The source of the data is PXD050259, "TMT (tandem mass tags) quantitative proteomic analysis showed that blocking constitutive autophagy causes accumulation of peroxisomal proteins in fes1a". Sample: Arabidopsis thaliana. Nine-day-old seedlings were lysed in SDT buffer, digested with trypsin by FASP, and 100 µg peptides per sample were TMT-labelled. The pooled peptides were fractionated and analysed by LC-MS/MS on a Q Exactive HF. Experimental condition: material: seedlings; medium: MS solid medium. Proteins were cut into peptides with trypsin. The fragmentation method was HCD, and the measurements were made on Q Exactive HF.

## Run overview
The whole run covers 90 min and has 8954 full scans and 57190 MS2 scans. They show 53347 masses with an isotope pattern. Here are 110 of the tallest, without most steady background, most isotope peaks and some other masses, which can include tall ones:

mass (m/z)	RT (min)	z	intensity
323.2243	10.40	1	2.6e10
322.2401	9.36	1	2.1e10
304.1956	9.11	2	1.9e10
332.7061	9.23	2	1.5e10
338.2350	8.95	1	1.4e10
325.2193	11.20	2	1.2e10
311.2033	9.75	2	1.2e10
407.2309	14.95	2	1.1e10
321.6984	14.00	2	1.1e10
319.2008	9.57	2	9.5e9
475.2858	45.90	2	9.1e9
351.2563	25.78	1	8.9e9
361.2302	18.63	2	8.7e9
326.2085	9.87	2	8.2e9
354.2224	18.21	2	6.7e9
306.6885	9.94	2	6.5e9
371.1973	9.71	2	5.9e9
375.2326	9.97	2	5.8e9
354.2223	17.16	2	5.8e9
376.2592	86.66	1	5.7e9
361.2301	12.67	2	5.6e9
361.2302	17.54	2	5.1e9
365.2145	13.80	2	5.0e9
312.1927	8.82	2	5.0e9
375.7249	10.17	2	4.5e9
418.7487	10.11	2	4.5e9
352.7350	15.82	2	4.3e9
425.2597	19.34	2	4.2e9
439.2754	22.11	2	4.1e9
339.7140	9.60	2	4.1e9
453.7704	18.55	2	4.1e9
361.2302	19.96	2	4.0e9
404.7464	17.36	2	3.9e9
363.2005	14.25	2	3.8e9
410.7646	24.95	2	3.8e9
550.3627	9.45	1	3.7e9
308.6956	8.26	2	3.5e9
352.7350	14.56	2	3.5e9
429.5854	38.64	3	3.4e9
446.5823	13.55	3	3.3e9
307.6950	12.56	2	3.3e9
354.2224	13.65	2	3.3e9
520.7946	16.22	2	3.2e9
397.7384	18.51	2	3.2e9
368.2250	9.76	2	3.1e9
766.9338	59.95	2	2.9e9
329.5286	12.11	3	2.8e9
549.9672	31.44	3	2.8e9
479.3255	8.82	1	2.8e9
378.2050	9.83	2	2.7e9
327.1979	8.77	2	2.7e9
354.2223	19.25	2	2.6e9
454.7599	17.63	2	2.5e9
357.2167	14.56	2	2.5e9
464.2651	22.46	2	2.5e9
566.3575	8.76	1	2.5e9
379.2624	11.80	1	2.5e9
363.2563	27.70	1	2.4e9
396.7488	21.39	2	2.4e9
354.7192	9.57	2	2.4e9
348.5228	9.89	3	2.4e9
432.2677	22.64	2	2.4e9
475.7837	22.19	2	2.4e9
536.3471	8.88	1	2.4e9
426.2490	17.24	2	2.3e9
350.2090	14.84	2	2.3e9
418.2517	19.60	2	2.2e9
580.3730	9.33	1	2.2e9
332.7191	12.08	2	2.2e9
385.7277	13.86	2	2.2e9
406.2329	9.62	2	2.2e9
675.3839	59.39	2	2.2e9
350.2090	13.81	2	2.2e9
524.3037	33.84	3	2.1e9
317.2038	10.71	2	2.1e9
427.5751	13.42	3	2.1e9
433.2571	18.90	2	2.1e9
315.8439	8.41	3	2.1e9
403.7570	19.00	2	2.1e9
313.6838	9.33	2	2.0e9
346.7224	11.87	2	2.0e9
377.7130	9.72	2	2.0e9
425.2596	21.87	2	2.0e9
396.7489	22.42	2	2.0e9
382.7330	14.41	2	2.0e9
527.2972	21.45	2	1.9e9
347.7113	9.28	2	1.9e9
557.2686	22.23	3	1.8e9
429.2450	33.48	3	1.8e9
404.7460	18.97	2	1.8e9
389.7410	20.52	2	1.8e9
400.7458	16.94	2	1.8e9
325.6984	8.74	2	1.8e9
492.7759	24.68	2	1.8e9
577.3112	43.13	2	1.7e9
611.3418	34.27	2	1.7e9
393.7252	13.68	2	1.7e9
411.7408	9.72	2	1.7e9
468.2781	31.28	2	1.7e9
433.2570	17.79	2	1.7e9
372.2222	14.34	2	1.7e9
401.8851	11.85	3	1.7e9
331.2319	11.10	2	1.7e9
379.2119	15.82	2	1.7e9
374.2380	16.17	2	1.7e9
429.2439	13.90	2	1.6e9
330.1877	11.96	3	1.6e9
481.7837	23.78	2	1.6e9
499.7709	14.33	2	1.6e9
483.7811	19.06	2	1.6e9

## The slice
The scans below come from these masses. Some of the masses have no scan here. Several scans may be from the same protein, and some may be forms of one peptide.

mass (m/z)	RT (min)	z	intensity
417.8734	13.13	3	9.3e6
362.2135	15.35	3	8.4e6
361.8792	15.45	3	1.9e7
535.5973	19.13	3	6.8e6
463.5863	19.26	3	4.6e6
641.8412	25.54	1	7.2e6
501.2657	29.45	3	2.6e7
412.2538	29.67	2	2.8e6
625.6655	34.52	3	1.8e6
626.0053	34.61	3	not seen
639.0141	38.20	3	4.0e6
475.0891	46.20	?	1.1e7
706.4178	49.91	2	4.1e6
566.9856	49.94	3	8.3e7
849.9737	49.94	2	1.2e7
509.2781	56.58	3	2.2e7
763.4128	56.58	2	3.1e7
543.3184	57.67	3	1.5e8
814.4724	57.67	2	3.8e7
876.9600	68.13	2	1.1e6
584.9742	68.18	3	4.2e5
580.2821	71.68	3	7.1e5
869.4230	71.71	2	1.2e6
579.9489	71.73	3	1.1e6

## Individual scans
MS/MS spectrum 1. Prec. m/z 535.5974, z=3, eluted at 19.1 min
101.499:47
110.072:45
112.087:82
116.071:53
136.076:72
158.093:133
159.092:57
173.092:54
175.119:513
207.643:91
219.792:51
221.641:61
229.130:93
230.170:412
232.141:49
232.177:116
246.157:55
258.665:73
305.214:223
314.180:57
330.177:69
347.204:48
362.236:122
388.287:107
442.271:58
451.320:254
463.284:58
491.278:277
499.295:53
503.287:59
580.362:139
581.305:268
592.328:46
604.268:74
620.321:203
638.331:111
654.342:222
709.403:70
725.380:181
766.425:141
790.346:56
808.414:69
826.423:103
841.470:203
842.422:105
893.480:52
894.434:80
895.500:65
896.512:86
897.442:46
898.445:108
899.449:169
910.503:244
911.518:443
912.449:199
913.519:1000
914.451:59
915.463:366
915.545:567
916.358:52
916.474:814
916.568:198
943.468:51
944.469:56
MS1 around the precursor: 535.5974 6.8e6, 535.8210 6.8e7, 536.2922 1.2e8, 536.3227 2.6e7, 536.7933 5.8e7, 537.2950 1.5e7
Hits:
- [TMTpro]-HGQSTWNEEGR (good)
From: Probable 2-carboxy-D-arabinitol-1-phosphatase (At5g22620, Q9FNJ9)
Identified fragments:
H immonium 110.072
R-17 immonium 112.087
y1-17 158.093
W immonium 159.092
y1 175.119
b1^2 221.641
y2 232.141
intact tag 305.214
b3^2 314.180
b1 442.271
b2 499.295
y5 604.268
y6 790.346

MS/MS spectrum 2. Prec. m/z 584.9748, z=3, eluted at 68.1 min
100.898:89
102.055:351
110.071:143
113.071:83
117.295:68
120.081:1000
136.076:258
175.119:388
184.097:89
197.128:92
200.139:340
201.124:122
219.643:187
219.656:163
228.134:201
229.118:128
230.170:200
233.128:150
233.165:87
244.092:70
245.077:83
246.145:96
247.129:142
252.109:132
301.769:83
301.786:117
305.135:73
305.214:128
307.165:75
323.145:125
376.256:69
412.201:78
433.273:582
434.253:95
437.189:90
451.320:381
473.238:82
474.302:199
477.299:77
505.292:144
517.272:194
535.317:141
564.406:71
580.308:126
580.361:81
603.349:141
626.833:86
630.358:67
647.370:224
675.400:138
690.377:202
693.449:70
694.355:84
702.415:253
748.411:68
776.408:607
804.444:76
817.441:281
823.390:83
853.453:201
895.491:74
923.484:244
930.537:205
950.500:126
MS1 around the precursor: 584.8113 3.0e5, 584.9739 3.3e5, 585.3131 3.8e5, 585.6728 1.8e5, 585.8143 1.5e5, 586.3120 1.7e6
Hits:
- [TMTpro]-QM[Oxidation]NELDVESVLR (firm)
From: Probable 2-carboxy-D-arabinitol-1-phosphatase (At5g22620, Q9FNJ9)
Identified fragments:
E immonium 102.055
y1 175.119
intact tag 305.214
b1 433.273
y4 474.302
b2 580.308
y5 603.349
b3 694.355
y6 702.415
y7 817.441
b4 823.390
y8 930.537

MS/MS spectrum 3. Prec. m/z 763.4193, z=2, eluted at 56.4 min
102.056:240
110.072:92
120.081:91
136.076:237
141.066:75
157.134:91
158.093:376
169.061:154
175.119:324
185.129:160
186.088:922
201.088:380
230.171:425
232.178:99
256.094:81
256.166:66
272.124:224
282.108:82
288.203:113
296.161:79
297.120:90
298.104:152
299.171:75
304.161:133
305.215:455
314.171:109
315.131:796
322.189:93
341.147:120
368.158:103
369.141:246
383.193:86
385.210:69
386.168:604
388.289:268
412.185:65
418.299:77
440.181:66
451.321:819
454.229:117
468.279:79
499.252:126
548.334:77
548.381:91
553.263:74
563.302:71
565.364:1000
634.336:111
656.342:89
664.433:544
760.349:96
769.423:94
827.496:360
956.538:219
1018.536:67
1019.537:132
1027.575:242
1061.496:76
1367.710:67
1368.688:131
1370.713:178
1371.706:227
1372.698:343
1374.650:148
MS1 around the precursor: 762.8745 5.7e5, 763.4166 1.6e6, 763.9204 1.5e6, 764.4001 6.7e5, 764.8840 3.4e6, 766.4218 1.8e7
Hits:
- NAEALAEYVNK[TMTpro] (good)
From: Protein disulfide-isomerase like 2-1 (PDIL2-1, O22263)
Identified fragments:
E immonium 102.056
Y immonium 136.076
int AL-28 157.134
a2 158.093
b2-17 169.061
int AL 185.129
b2 186.088
int AE 201.088
int ALA 256.166
int AEA 272.124
int EAL-18 296.161
b3-18 297.120
b3-17 298.104
intact tag 305.215
int EAL 314.171
b3 315.131
b4-18 368.158
b4-17 369.141
int AEAL 385.210
b4 386.168
y1 451.321
b5 499.252
y2-17 548.334
b6-17 553.263
y2 565.364
y3 664.433
y4 827.496
y5 956.538
y6 1027.575

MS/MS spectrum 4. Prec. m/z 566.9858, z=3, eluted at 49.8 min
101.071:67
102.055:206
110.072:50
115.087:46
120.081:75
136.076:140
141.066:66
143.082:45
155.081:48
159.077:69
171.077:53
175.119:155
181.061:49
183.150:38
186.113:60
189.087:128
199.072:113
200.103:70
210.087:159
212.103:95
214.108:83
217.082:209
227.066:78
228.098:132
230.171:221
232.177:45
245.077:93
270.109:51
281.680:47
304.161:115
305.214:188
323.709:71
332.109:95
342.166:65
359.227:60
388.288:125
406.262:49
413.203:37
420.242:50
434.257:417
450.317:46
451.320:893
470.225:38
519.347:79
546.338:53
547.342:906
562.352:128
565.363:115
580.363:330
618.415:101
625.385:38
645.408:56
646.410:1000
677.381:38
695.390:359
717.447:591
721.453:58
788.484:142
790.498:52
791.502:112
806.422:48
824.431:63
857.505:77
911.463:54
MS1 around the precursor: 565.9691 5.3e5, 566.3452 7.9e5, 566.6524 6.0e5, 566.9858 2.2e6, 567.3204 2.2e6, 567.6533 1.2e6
Hits:
- [TMTpro]-ELVAASEDEK[TMTpro] (firm)
From: Protein disulfide-isomerase like 2-1 (PDIL2-1, O22263)
Identified fragments:
E immonium 102.055
int AA-28 115.087
int AS-18 141.066
int AA 143.082
int AS 159.077
int SE-28 189.087
int SE-18 199.072
int SE 217.082
int ED-18 227.066
int ED 245.077
y2-18^2 281.680
intact tag 305.214
int SED 332.109
a1 406.262
b1 434.257
y1 451.320
a2 519.347
b2 547.342
y2-18 562.352
y2 580.363
a3 618.415
b3 646.410
y3-18 677.381
y3 695.390
b4 717.447
b5 788.484
y4-18 806.422
y4 824.431
b6-18 857.505
y5 911.463

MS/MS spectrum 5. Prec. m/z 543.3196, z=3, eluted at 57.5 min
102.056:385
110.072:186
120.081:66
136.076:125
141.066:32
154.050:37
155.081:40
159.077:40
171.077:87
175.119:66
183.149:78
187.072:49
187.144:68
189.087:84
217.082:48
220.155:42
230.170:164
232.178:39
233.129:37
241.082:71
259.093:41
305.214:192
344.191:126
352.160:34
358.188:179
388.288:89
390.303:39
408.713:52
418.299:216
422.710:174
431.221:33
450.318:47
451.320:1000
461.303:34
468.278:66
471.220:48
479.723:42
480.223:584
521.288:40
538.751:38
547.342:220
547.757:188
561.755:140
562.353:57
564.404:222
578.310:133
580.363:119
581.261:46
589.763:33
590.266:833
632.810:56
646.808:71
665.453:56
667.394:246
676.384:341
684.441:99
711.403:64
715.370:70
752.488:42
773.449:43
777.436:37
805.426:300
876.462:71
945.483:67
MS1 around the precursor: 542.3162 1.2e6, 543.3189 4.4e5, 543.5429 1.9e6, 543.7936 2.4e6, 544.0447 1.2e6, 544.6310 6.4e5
Hits:
- [TMTpro]-IEEEASTLK[TMTpro] (firm)
From: Protein disulfide-isomerase like 2-1 (PDIL2-1, O22263)
Identified fragments:
E immonium 102.056
intact tag 305.214
a1 390.303
b1 418.299
y1 451.320
b2 547.342
y2 564.404
y3 665.453
b3 676.384
y4 752.488
a4 777.436
b4 805.426
b5 876.462
b6-18 945.483

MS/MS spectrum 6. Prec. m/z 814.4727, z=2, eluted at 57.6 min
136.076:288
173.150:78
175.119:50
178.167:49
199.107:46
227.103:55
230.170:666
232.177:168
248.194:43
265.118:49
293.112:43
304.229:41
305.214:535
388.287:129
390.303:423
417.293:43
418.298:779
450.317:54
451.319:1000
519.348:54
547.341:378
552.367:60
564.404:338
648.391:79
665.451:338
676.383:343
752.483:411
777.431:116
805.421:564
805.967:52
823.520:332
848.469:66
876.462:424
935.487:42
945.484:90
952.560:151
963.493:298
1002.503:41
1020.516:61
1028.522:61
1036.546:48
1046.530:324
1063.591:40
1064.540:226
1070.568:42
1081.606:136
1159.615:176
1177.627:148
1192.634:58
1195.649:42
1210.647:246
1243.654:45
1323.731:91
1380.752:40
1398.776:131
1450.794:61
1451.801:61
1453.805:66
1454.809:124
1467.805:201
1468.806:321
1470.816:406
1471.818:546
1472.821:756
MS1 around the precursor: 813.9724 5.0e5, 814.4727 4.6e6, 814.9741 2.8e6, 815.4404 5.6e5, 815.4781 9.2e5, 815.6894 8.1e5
Same neutral mass as scan 5, in a different charge state and at about the same time. The peaks in common include that scan's b2, b3, b4, b5, y1, y2, y3 and y4.
Hits:
- [TMTpro]-IEEEASTLK[TMTpro] (firm)
From: Protein disulfide-isomerase like 2-1 (PDIL2-1, O22263)
Identified fragments:
intact tag 305.214
a1 390.303
b1 418.298
y1 451.319
a2 519.348
b2 547.341
y2 564.404
a3 648.391
y3 665.451
b3 676.383
y4 752.483
a4 777.431
b4 805.421
y5 823.520
a5 848.469
b5 876.462
b6-18 945.484
y6 952.560
b6 963.493
a7 1036.546
b7-18 1046.530
y7-18 1063.591
b7 1064.540
y7 1081.606
b8-18 1159.615
b8 1177.627
y8-18 1192.634
y8 1210.647

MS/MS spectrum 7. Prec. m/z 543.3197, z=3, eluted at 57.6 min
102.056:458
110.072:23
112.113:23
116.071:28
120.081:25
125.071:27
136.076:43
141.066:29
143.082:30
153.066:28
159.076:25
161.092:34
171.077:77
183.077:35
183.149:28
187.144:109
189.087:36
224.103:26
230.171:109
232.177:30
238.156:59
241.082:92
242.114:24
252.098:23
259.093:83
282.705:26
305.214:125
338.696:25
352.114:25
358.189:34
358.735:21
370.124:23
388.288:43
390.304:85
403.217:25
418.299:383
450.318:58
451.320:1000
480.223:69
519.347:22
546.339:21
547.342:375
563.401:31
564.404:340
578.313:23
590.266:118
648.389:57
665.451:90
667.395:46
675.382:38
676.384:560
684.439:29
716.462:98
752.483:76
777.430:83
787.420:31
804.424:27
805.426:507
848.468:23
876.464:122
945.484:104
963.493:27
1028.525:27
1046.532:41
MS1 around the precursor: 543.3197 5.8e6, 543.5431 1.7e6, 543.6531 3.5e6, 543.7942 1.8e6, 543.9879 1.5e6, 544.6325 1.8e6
Same precursor as scan 5 and at about the same time. Shared peaks include that scan's b2, b3, b4, b5, y1, y2, y3 and y4.
Hits:
- [TMTpro]-IEEEASTLK[TMTpro] (firm)
From: Protein disulfide-isomerase like 2-1 (PDIL2-1, O22263)
Identified fragments:
E immonium 102.056
int AS-18 141.066
int AS 159.076
int ST-28 161.092
int ST-18 171.077
int ST 189.087
int EE-18 241.082
int EE 259.093
y2^2 282.705
intact tag 305.214
a1 390.304
b1 418.299
y1 451.320
a2 519.347
b2 547.342
y2 564.404
a3 648.389
y3 665.451
b3 676.384
y4 752.483
a4 777.430
b4-18 787.420
b4 805.426
a5 848.468
b5 876.464
b6-18 945.484
b6 963.493
b7-18 1046.532

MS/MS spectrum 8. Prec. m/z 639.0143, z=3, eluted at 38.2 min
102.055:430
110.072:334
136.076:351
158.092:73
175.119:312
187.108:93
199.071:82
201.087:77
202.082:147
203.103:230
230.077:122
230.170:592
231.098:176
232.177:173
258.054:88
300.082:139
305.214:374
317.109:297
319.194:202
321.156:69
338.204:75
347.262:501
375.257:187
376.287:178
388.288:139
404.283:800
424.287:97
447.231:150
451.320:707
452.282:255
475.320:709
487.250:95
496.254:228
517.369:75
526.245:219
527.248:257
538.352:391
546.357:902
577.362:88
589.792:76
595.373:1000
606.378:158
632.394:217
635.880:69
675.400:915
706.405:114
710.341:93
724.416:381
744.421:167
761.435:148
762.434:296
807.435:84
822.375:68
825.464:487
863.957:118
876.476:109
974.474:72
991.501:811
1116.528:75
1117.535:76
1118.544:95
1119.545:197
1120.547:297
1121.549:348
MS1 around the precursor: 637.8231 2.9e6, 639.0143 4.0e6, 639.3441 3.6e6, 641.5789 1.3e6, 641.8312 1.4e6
Hits:
- [TMTpro]-VAAESNDVTEGSK[TMTpro] (firm)
From: GYF domain-containing protein (At1g24300, F4I983)
Identified fragments:
E immonium 102.055
int AE 201.087
int SN 202.082
int TE-28 203.103
int ND 230.077
int TE 231.098
intact tag 305.214
int SND 317.109
a1 376.287
b1 404.283
y1 451.320
b2 475.320
y2 538.352
b3 546.357
y3-18 577.362
y3 595.373
b4 675.400
y4-18 706.405
y4 724.416
b5-18 744.421
b5 762.434
y5 825.464
b6 876.476
b7-17 974.474
b7 991.501

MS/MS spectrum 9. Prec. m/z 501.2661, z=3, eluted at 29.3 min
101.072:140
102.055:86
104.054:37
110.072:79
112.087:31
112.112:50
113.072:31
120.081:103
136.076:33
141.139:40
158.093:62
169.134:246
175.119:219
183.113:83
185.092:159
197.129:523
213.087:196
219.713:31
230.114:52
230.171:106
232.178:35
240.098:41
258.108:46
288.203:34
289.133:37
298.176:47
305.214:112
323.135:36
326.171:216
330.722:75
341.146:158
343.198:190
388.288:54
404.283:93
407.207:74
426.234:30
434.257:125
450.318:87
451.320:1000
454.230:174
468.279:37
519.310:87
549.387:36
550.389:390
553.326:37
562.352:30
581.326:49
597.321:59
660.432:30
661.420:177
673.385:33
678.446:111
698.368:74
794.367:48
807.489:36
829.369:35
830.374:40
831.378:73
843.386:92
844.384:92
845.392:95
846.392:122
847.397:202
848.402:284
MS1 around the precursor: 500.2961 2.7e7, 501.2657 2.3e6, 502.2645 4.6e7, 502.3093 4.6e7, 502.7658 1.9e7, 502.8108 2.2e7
Hits:
- [TMTpro]-VDC[Carbamidomethyl]DEQK[TMTpro] (tentative)
From: Protein disulfide-isomerase like 2-1 (PDIL2-1, O22263), if the peptide is right
Identified fragments:
Q immonium 101.072
E immonium 102.055
intact tag 305.214
b1 404.283
y1 451.320
b2 519.310
y2-17 562.352
b4 794.367

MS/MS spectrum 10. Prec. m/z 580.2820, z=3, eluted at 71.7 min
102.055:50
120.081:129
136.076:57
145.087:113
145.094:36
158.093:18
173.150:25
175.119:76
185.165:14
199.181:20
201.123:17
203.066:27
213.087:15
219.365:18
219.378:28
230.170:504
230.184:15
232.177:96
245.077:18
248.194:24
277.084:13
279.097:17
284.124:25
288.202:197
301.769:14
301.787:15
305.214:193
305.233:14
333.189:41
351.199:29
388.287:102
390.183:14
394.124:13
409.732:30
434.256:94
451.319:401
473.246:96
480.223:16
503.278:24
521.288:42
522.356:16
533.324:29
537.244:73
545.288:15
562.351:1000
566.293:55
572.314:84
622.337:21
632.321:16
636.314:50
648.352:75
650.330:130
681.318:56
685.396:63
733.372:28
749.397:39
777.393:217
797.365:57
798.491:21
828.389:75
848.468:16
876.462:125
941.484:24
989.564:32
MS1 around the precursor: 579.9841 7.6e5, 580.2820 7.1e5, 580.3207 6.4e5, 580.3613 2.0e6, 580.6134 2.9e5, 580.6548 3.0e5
Hits:
- [TMTpro]-ESEM[Oxidation]IFDYDLR as its M+1 isotope (firm)
From: Probable 2-carboxy-D-arabinitol-1-phosphatase (At5g22620, Q9FNJ9)
Identified fragments:
E immonium 102.055
F immonium 120.081
Y immonium 136.076
y1-17 158.093
y1 175.119
y2 288.202
intact tag 305.214
int DYD 394.124
b1 434.256
b2-18 503.278
b2 521.288
y4 566.293
a3 622.337
b3-18 632.321
b3 650.330
y5 681.318
b4-64 733.372
b4 797.365
y6 828.389

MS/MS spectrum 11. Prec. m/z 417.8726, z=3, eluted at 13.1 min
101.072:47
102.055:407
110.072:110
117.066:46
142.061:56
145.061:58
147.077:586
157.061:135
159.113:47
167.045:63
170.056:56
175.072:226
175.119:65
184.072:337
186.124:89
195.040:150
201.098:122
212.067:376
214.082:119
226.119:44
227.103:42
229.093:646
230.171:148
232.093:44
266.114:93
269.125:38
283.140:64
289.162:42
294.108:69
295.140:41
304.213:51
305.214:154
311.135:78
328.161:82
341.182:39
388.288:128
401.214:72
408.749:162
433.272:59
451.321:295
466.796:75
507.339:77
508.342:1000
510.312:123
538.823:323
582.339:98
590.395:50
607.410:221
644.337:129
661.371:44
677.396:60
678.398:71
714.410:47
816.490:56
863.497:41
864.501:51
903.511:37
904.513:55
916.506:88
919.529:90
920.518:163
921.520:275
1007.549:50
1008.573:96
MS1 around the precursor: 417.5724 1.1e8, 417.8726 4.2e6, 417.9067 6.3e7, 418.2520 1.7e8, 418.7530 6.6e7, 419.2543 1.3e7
Hits: not identified

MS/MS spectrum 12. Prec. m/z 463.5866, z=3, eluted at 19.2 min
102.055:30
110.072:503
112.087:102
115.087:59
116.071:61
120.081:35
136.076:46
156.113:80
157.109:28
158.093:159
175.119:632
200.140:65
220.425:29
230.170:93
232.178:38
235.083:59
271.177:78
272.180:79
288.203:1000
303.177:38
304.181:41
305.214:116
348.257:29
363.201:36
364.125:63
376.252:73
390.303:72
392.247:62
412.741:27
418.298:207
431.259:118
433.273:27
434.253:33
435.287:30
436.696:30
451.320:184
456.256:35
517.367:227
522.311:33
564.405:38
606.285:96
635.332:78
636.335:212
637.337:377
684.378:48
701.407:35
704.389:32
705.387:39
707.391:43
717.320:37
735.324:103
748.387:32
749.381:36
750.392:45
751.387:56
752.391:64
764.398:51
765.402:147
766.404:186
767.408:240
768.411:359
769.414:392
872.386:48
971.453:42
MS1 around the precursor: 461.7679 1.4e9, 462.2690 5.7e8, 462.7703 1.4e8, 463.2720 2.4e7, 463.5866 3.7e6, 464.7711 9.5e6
Hits:
- [TMTpro]-IVHENETSR (firm)
From: a variant or close relative of GYF domain-containing protein (At1g24300, F4I983)
Identified fragments:
E immonium 102.055
H immonium 110.072
R-17 immonium 112.087
y1-18 157.109
y1-17 158.093
y1 175.119
intact tag 305.214
y3 363.201
a1 390.303
b1 418.298
y7^2 436.696
b2 517.367
y5 606.285
y6-18 717.320
y6 735.324
y7 872.386
y8 971.453

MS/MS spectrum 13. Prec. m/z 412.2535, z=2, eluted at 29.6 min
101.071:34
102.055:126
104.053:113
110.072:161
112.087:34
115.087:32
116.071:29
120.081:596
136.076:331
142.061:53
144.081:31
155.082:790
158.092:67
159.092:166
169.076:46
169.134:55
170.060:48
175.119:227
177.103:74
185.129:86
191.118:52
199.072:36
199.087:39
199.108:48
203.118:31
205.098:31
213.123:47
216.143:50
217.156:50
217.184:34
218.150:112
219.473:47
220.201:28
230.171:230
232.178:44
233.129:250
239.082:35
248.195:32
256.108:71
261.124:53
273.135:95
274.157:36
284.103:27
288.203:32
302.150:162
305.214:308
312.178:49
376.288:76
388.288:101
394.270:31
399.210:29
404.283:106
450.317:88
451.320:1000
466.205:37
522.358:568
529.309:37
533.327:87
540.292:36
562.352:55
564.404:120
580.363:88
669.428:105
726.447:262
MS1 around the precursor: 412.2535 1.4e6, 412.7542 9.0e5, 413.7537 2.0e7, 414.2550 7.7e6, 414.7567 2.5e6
Hits: unknown

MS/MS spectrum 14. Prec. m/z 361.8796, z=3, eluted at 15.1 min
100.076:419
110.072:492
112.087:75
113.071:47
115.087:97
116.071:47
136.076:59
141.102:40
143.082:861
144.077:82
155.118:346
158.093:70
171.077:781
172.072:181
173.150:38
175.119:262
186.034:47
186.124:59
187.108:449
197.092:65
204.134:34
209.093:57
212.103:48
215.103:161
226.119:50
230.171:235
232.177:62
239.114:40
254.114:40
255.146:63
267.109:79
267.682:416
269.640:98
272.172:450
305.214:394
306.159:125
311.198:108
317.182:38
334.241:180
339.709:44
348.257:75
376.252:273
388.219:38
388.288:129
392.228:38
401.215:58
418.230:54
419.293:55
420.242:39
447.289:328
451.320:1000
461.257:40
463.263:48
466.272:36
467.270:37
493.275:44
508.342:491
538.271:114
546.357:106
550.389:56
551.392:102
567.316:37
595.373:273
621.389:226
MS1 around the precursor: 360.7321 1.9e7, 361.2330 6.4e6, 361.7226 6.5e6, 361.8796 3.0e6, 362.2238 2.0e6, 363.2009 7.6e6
Hits:
- [TMTpro]-AAVHEPR (firm)
From: GYF domain-containing protein (At1g24300, F4I983)
Identified fragments:
H immonium 110.072
R-17 immonium 112.087
y1-17 158.093
y1 175.119
y2-17 255.146
y4^2 269.640
y2 272.172
intact tag 305.214
a1 348.257
b1 376.252
y3 401.215
a2 419.293
b2 447.289
y4 538.271
b3 546.357

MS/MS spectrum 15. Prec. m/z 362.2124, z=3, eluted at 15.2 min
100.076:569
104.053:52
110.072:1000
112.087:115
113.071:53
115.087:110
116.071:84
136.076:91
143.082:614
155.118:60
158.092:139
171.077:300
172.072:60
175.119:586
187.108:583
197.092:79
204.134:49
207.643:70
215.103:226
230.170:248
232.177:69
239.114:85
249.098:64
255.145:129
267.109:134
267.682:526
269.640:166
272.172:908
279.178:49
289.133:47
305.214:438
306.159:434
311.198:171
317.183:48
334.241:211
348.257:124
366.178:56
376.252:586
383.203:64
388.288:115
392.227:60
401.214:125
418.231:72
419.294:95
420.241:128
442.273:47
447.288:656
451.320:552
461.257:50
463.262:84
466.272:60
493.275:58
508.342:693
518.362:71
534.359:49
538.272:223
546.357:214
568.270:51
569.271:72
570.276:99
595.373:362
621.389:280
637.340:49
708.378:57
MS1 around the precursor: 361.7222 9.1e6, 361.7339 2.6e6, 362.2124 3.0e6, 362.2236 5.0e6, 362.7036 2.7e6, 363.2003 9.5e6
Hits:
- [TMTpro]-AAVHEPR as its M+1 isotope (firm)
From: GYF domain-containing protein (At1g24300, F4I983)
Identified fragments:
H immonium 110.072
R-17 immonium 112.087
y1-17 158.092
y1 175.119
y2-17 255.145
y4^2 269.640
y2 272.172
intact tag 305.214
a1 348.257
int VHE 366.178
b1 376.252
y3-18 383.203
y3 401.214
a2 419.294
b2 447.288
a3 518.362
y4 538.272
b3 546.357
y5 637.340
y6 708.378

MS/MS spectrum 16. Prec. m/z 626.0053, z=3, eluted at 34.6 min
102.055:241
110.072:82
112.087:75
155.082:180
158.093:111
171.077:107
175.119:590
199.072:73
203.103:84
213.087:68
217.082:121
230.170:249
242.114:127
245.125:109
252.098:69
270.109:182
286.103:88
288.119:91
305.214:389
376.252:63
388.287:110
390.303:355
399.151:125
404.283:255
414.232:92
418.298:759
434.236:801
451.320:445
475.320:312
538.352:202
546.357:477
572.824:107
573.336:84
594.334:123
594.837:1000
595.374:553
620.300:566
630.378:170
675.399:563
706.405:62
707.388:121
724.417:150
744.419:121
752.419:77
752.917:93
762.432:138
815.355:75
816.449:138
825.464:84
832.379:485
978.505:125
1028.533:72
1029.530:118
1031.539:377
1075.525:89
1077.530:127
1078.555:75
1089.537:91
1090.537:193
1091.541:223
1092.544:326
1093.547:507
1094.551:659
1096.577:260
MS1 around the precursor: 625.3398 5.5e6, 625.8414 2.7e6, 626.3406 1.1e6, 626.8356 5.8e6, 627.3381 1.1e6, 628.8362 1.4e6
Hits:
- [TMTpro]-VAAESTDATEGSK[TMTpro] as its M+2 isotope (firm)
From: a variant or close relative of GYF domain-containing protein (At1g24300, F4I983)
Identified fragments:
E immonium 102.055
int AES-18 270.109
int AES 288.119
intact tag 305.214
b1 404.283
y1 451.320
b2 475.320
y2 538.352
b3 546.357
y3 595.374
b4 675.399
y4-18 706.405
y4-17 707.388
y4 724.417
b5-18 744.419
b5 762.432
y5 825.464
b7 978.505
b8-18 1031.539

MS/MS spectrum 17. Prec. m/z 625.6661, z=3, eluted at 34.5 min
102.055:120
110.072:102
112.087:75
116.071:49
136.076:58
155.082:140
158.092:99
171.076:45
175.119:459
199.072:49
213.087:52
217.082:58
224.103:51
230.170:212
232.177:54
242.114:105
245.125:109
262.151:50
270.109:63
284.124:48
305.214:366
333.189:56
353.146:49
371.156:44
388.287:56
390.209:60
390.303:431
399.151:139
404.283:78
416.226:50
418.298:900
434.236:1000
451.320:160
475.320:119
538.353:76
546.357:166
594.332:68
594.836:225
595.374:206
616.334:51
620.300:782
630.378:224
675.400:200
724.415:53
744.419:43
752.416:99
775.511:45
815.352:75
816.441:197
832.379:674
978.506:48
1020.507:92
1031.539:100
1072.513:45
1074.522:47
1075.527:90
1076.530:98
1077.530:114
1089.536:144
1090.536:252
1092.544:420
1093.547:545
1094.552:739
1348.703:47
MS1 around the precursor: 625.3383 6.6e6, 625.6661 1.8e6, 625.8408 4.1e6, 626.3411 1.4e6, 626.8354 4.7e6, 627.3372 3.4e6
Hits:
- [TMTpro]-VAAESTDATEGSK[TMTpro] as its M+1 isotope (good)
From: a variant or close relative of GYF domain-containing protein (At1g24300, F4I983)
Identified fragments:
E immonium 102.055
intact tag 305.214
b1 404.283
y1 451.320
b2 475.320
y2 538.353
b3 546.357
y3 595.374
b4 675.400
y4 724.415
b5-18 744.419
b7 978.506
b8-18 1031.539

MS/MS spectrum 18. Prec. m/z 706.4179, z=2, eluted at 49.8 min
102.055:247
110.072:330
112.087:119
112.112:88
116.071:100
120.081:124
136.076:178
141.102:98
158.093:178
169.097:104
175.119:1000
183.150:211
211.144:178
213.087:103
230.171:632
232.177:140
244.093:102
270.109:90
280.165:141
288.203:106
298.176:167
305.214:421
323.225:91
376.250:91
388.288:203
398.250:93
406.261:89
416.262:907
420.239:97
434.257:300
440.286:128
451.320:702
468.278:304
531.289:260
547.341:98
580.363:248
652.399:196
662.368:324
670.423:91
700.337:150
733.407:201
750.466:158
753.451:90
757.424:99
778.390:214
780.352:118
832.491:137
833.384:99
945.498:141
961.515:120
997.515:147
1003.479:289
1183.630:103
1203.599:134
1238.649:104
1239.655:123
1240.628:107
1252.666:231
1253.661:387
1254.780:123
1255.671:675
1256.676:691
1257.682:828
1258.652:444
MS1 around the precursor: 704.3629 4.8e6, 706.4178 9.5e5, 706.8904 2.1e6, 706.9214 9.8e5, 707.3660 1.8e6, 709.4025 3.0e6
Hits:
- [TMTpro]-ELDAVEK[TMTpro] (good)
From: Phosphoethanolamine N-methyltransferase 3 (NMT3, Q9C6B9) (or a close relative)
Identified fragments:
E immonium 102.055
intact tag 305.214
a1 406.261
b1 434.257
y1 451.320
b2 547.341
y2 580.363
b3 662.368
b4 733.407
y4 750.466
b6 961.515
Probably co-isolated: [TMTpro]-YLATEDQIR (2+, m/z 706.89): y1 175.119, y2 288.203, y3 416.262, y4 531.289, b3 652.399, b4 753.451, y8 945.498, b6 997.515

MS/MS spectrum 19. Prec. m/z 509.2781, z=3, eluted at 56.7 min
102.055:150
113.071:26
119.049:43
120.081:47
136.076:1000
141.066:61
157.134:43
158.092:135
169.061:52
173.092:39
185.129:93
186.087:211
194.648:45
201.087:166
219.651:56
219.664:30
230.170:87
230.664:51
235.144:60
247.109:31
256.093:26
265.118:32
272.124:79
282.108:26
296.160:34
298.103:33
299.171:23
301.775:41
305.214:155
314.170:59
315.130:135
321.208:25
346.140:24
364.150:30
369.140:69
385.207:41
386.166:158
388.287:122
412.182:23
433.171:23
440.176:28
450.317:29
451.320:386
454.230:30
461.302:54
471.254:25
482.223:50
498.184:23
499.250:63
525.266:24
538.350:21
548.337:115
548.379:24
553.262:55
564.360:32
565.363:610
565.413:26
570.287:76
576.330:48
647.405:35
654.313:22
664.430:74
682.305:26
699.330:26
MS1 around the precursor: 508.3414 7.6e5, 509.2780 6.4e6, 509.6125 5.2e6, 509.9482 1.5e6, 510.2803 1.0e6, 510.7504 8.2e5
The same neutral mass as scan 3, in a different charge state and at about the same time. Recurring here: that scan's b2, b3, b4, b5, y1, y2 and y3.
Hits:
- NAEALAEYVNK[TMTpro] (firm)
From: Protein disulfide-isomerase like 2-1 (PDIL2-1, O22263)
Identified fragments:
E immonium 102.055
Y immonium 136.076
int AL-28 157.134
a2 158.092
b2-17 169.061
int AE-28 173.092
int AL 185.129
b2 186.087
int AE 201.087
int AEA 272.124
int EAL-18 296.160
b3-17 298.103
intact tag 305.214
int EAL 314.170
b3 315.130
int AEY-18 346.140
int AEY 364.150
b4-17 369.140
int AEAL 385.207
b4 386.166
y1 451.320
a5 471.254
b5-17 482.223
b5 499.250
y2-17 548.337
b6-17 553.262
y2 565.363
b6 570.287
y3-17 647.405
y3 664.430
b7-17 682.305
b7 699.330

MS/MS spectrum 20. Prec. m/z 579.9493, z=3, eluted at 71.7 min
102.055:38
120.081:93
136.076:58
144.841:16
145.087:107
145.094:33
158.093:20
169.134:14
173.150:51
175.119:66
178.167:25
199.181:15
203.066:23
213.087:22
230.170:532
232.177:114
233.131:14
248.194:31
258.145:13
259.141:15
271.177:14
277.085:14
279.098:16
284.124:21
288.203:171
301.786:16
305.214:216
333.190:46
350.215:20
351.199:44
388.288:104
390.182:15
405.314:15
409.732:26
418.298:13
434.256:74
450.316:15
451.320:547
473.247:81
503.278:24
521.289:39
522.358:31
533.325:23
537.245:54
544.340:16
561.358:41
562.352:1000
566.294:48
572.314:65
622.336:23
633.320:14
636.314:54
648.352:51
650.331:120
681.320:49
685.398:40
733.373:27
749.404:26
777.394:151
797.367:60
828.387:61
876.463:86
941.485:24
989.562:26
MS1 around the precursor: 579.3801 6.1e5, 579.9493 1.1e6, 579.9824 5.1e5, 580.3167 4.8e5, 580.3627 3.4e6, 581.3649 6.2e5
Hits:
- [TMTpro]-ESEM[Oxidation]IFDYDLR (firm)
From: Probable 2-carboxy-D-arabinitol-1-phosphatase (At5g22620, Q9FNJ9)
Identified fragments:
E immonium 102.055
F immonium 120.081
Y immonium 136.076
y1-17 158.093
y1 175.119
y2-17 271.177
y2 288.203
intact tag 305.214
b1 434.256
b2-18 503.278
b2 521.289
y4 566.294
a3 622.336
b3 650.331
y5 681.320
b4-64 733.373
b4 797.367
y6 828.387
Probably co-isolated: [TMTpro]-EVDEVLLVGGM[Oxidation]TR (3+, m/z 579.98): b2 533.325, y5 537.245, y6 636.314, b3 648.352, b4 777.394, b5 876.463

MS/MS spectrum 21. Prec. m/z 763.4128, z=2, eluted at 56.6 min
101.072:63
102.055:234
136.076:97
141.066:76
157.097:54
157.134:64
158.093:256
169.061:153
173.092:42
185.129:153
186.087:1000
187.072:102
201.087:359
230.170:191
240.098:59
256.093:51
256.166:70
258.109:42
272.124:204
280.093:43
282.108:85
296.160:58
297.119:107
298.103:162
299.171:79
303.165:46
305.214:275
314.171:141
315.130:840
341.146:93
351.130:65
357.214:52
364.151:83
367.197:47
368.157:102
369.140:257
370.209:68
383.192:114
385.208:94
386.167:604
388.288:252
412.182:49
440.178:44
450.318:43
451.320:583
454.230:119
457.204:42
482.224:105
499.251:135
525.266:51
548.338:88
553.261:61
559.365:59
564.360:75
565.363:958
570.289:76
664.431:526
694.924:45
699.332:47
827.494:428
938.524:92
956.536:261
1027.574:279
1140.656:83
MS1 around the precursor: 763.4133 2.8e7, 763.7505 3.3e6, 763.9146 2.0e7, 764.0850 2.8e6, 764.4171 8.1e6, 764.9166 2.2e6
Same neutral mass as scan 19, in a different charge state and at about the same time. Recurring here: scan 19's b3, b4, b5, b6, b7, y1, y2 and y3.
Hits:
- NAEALAEYVNK[TMTpro] (firm)
From: Protein disulfide-isomerase like 2-1 (PDIL2-1, O22263)
Identified fragments:
E immonium 102.055
Y immonium 136.076
int AL-28 157.134
a2 158.093
b2-17 169.061
int AE-28 173.092
int AL 185.129
b2 186.087
int AE 201.087
int ALA 256.166
int AEA 272.124
int EAL-18 296.160
b3-18 297.119
b3-17 298.103
intact tag 305.214
int EAL 314.171
b3 315.130
int AEY 364.151
b4-18 368.157
b4-17 369.140
int AEAL 385.208
b4 386.167
y1 451.320
b5-17 482.224
b5 499.251
y2-17 548.338
b6-17 553.261
y2 565.363
b6 570.289
y3 664.431
b7 699.332
y4 827.494
y5-18 938.524
y5 956.536
y6 1027.574
y7 1140.656

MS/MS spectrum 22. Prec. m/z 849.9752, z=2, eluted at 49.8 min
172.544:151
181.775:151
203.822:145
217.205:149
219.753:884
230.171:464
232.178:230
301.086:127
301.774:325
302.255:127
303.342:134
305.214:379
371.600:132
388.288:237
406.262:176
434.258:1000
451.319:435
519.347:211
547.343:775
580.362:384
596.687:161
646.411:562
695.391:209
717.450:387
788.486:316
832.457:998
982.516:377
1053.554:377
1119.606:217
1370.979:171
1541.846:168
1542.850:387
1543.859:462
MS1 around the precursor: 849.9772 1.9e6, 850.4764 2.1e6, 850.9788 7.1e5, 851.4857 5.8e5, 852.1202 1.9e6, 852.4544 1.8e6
The same neutral mass as scan 4, in a different charge state and at about the same time. Recurring here: that scan's b1, b2, b3, b4, b5, y1, y2 and y3.
Hits:
- [TMTpro]-ELVAASEDEK[TMTpro] (firm)
From: Protein disulfide-isomerase like 2-1 (PDIL2-1, O22263)
Identified fragments:
intact tag 305.214
a1 406.262
b1 434.258
y1 451.319
a2 519.347
b2 547.343
y2 580.362
b3 646.411
y3 695.391
b4 717.450
b5 788.486
y6 982.516
y7 1053.554

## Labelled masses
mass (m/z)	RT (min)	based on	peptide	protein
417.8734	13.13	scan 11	not assigned	-
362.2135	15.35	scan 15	[TMTpro]-AAVHEPR as its M+1 isotope	GYF domain-containing protein (F4I983)
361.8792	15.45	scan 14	[TMTpro]-AAVHEPR	GYF domain-containing protein (F4I983)
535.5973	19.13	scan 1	[TMTpro]-HGQSTWNEEGR	At5g22620
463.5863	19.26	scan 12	[TMTpro]-IVHENETSR	a variant or close relative of GYF domain-containing protein (F4I983)
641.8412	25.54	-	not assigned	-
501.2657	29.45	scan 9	[TMTpro]-VDC[Carbamidomethyl]DEQK[TMTpro] (uncertain)	PDIL2-1, if the peptide is right
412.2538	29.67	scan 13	not assigned	-
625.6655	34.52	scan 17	[TMTpro]-VAAESTDATEGSK[TMTpro] as its M+1 isotope	a variant or close relative of GYF domain-containing protein (F4I983)
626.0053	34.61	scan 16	[TMTpro]-VAAESTDATEGSK[TMTpro] as its M+2 isotope	a variant or close relative of GYF domain-containing protein (F4I983)
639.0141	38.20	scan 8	[TMTpro]-VAAESNDVTEGSK[TMTpro]	GYF domain-containing protein (F4I983)
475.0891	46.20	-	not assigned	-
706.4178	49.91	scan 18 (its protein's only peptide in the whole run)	[TMTpro]-ELDAVEK[TMTpro]	NMT3 (or a close relative) (rests on one peptide)
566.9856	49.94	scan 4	[TMTpro]-ELVAASEDEK[TMTpro]	PDIL2-1
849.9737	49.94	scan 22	[TMTpro]-ELVAASEDEK[TMTpro]	PDIL2-1
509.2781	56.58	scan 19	NAEALAEYVNK[TMTpro]	PDIL2-1
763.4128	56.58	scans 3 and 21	NAEALAEYVNK[TMTpro]	PDIL2-1
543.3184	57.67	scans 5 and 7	[TMTpro]-IEEEASTLK[TMTpro]	PDIL2-1
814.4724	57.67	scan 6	[TMTpro]-IEEEASTLK[TMTpro]	PDIL2-1
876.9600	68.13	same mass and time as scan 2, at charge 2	[TMTpro]-QM[Oxidation]NELDVESVLR	At5g22620
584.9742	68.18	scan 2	[TMTpro]-QM[Oxidation]NELDVESVLR	At5g22620
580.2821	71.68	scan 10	[TMTpro]-ESEM[Oxidation]IFDYDLR as its M+1 isotope	At5g22620
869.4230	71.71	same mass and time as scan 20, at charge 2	[TMTpro]-ESEM[Oxidation]IFDYDLR	At5g22620
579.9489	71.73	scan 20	[TMTpro]-ESEM[Oxidation]IFDYDLR	At5g22620

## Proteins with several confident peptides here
- Scans 1, 2, 10 and 20: 3 peptides of Probable 2-carboxy-D-arabinitol-1-phosphatase (At5g22620, Q9FNJ9). These scans cover residues 55-65, 118-128 and 355-366 of its 482 residues.
- Scans 3, 4, 5, 6, 7, 19, 21 and 22: 3 peptides of Protein disulfide-isomerase like 2-1 (PDIL2-1, O22263). These scans cover residues 118-128, 275-284 and 291-299 of its 361 residues. Scan 9 may belong here too.
- Scans 8, 12, 14, 15, 16 and 17: 4 peptides of GYF domain-containing protein (At1g24300, F4I983) or of its close relatives.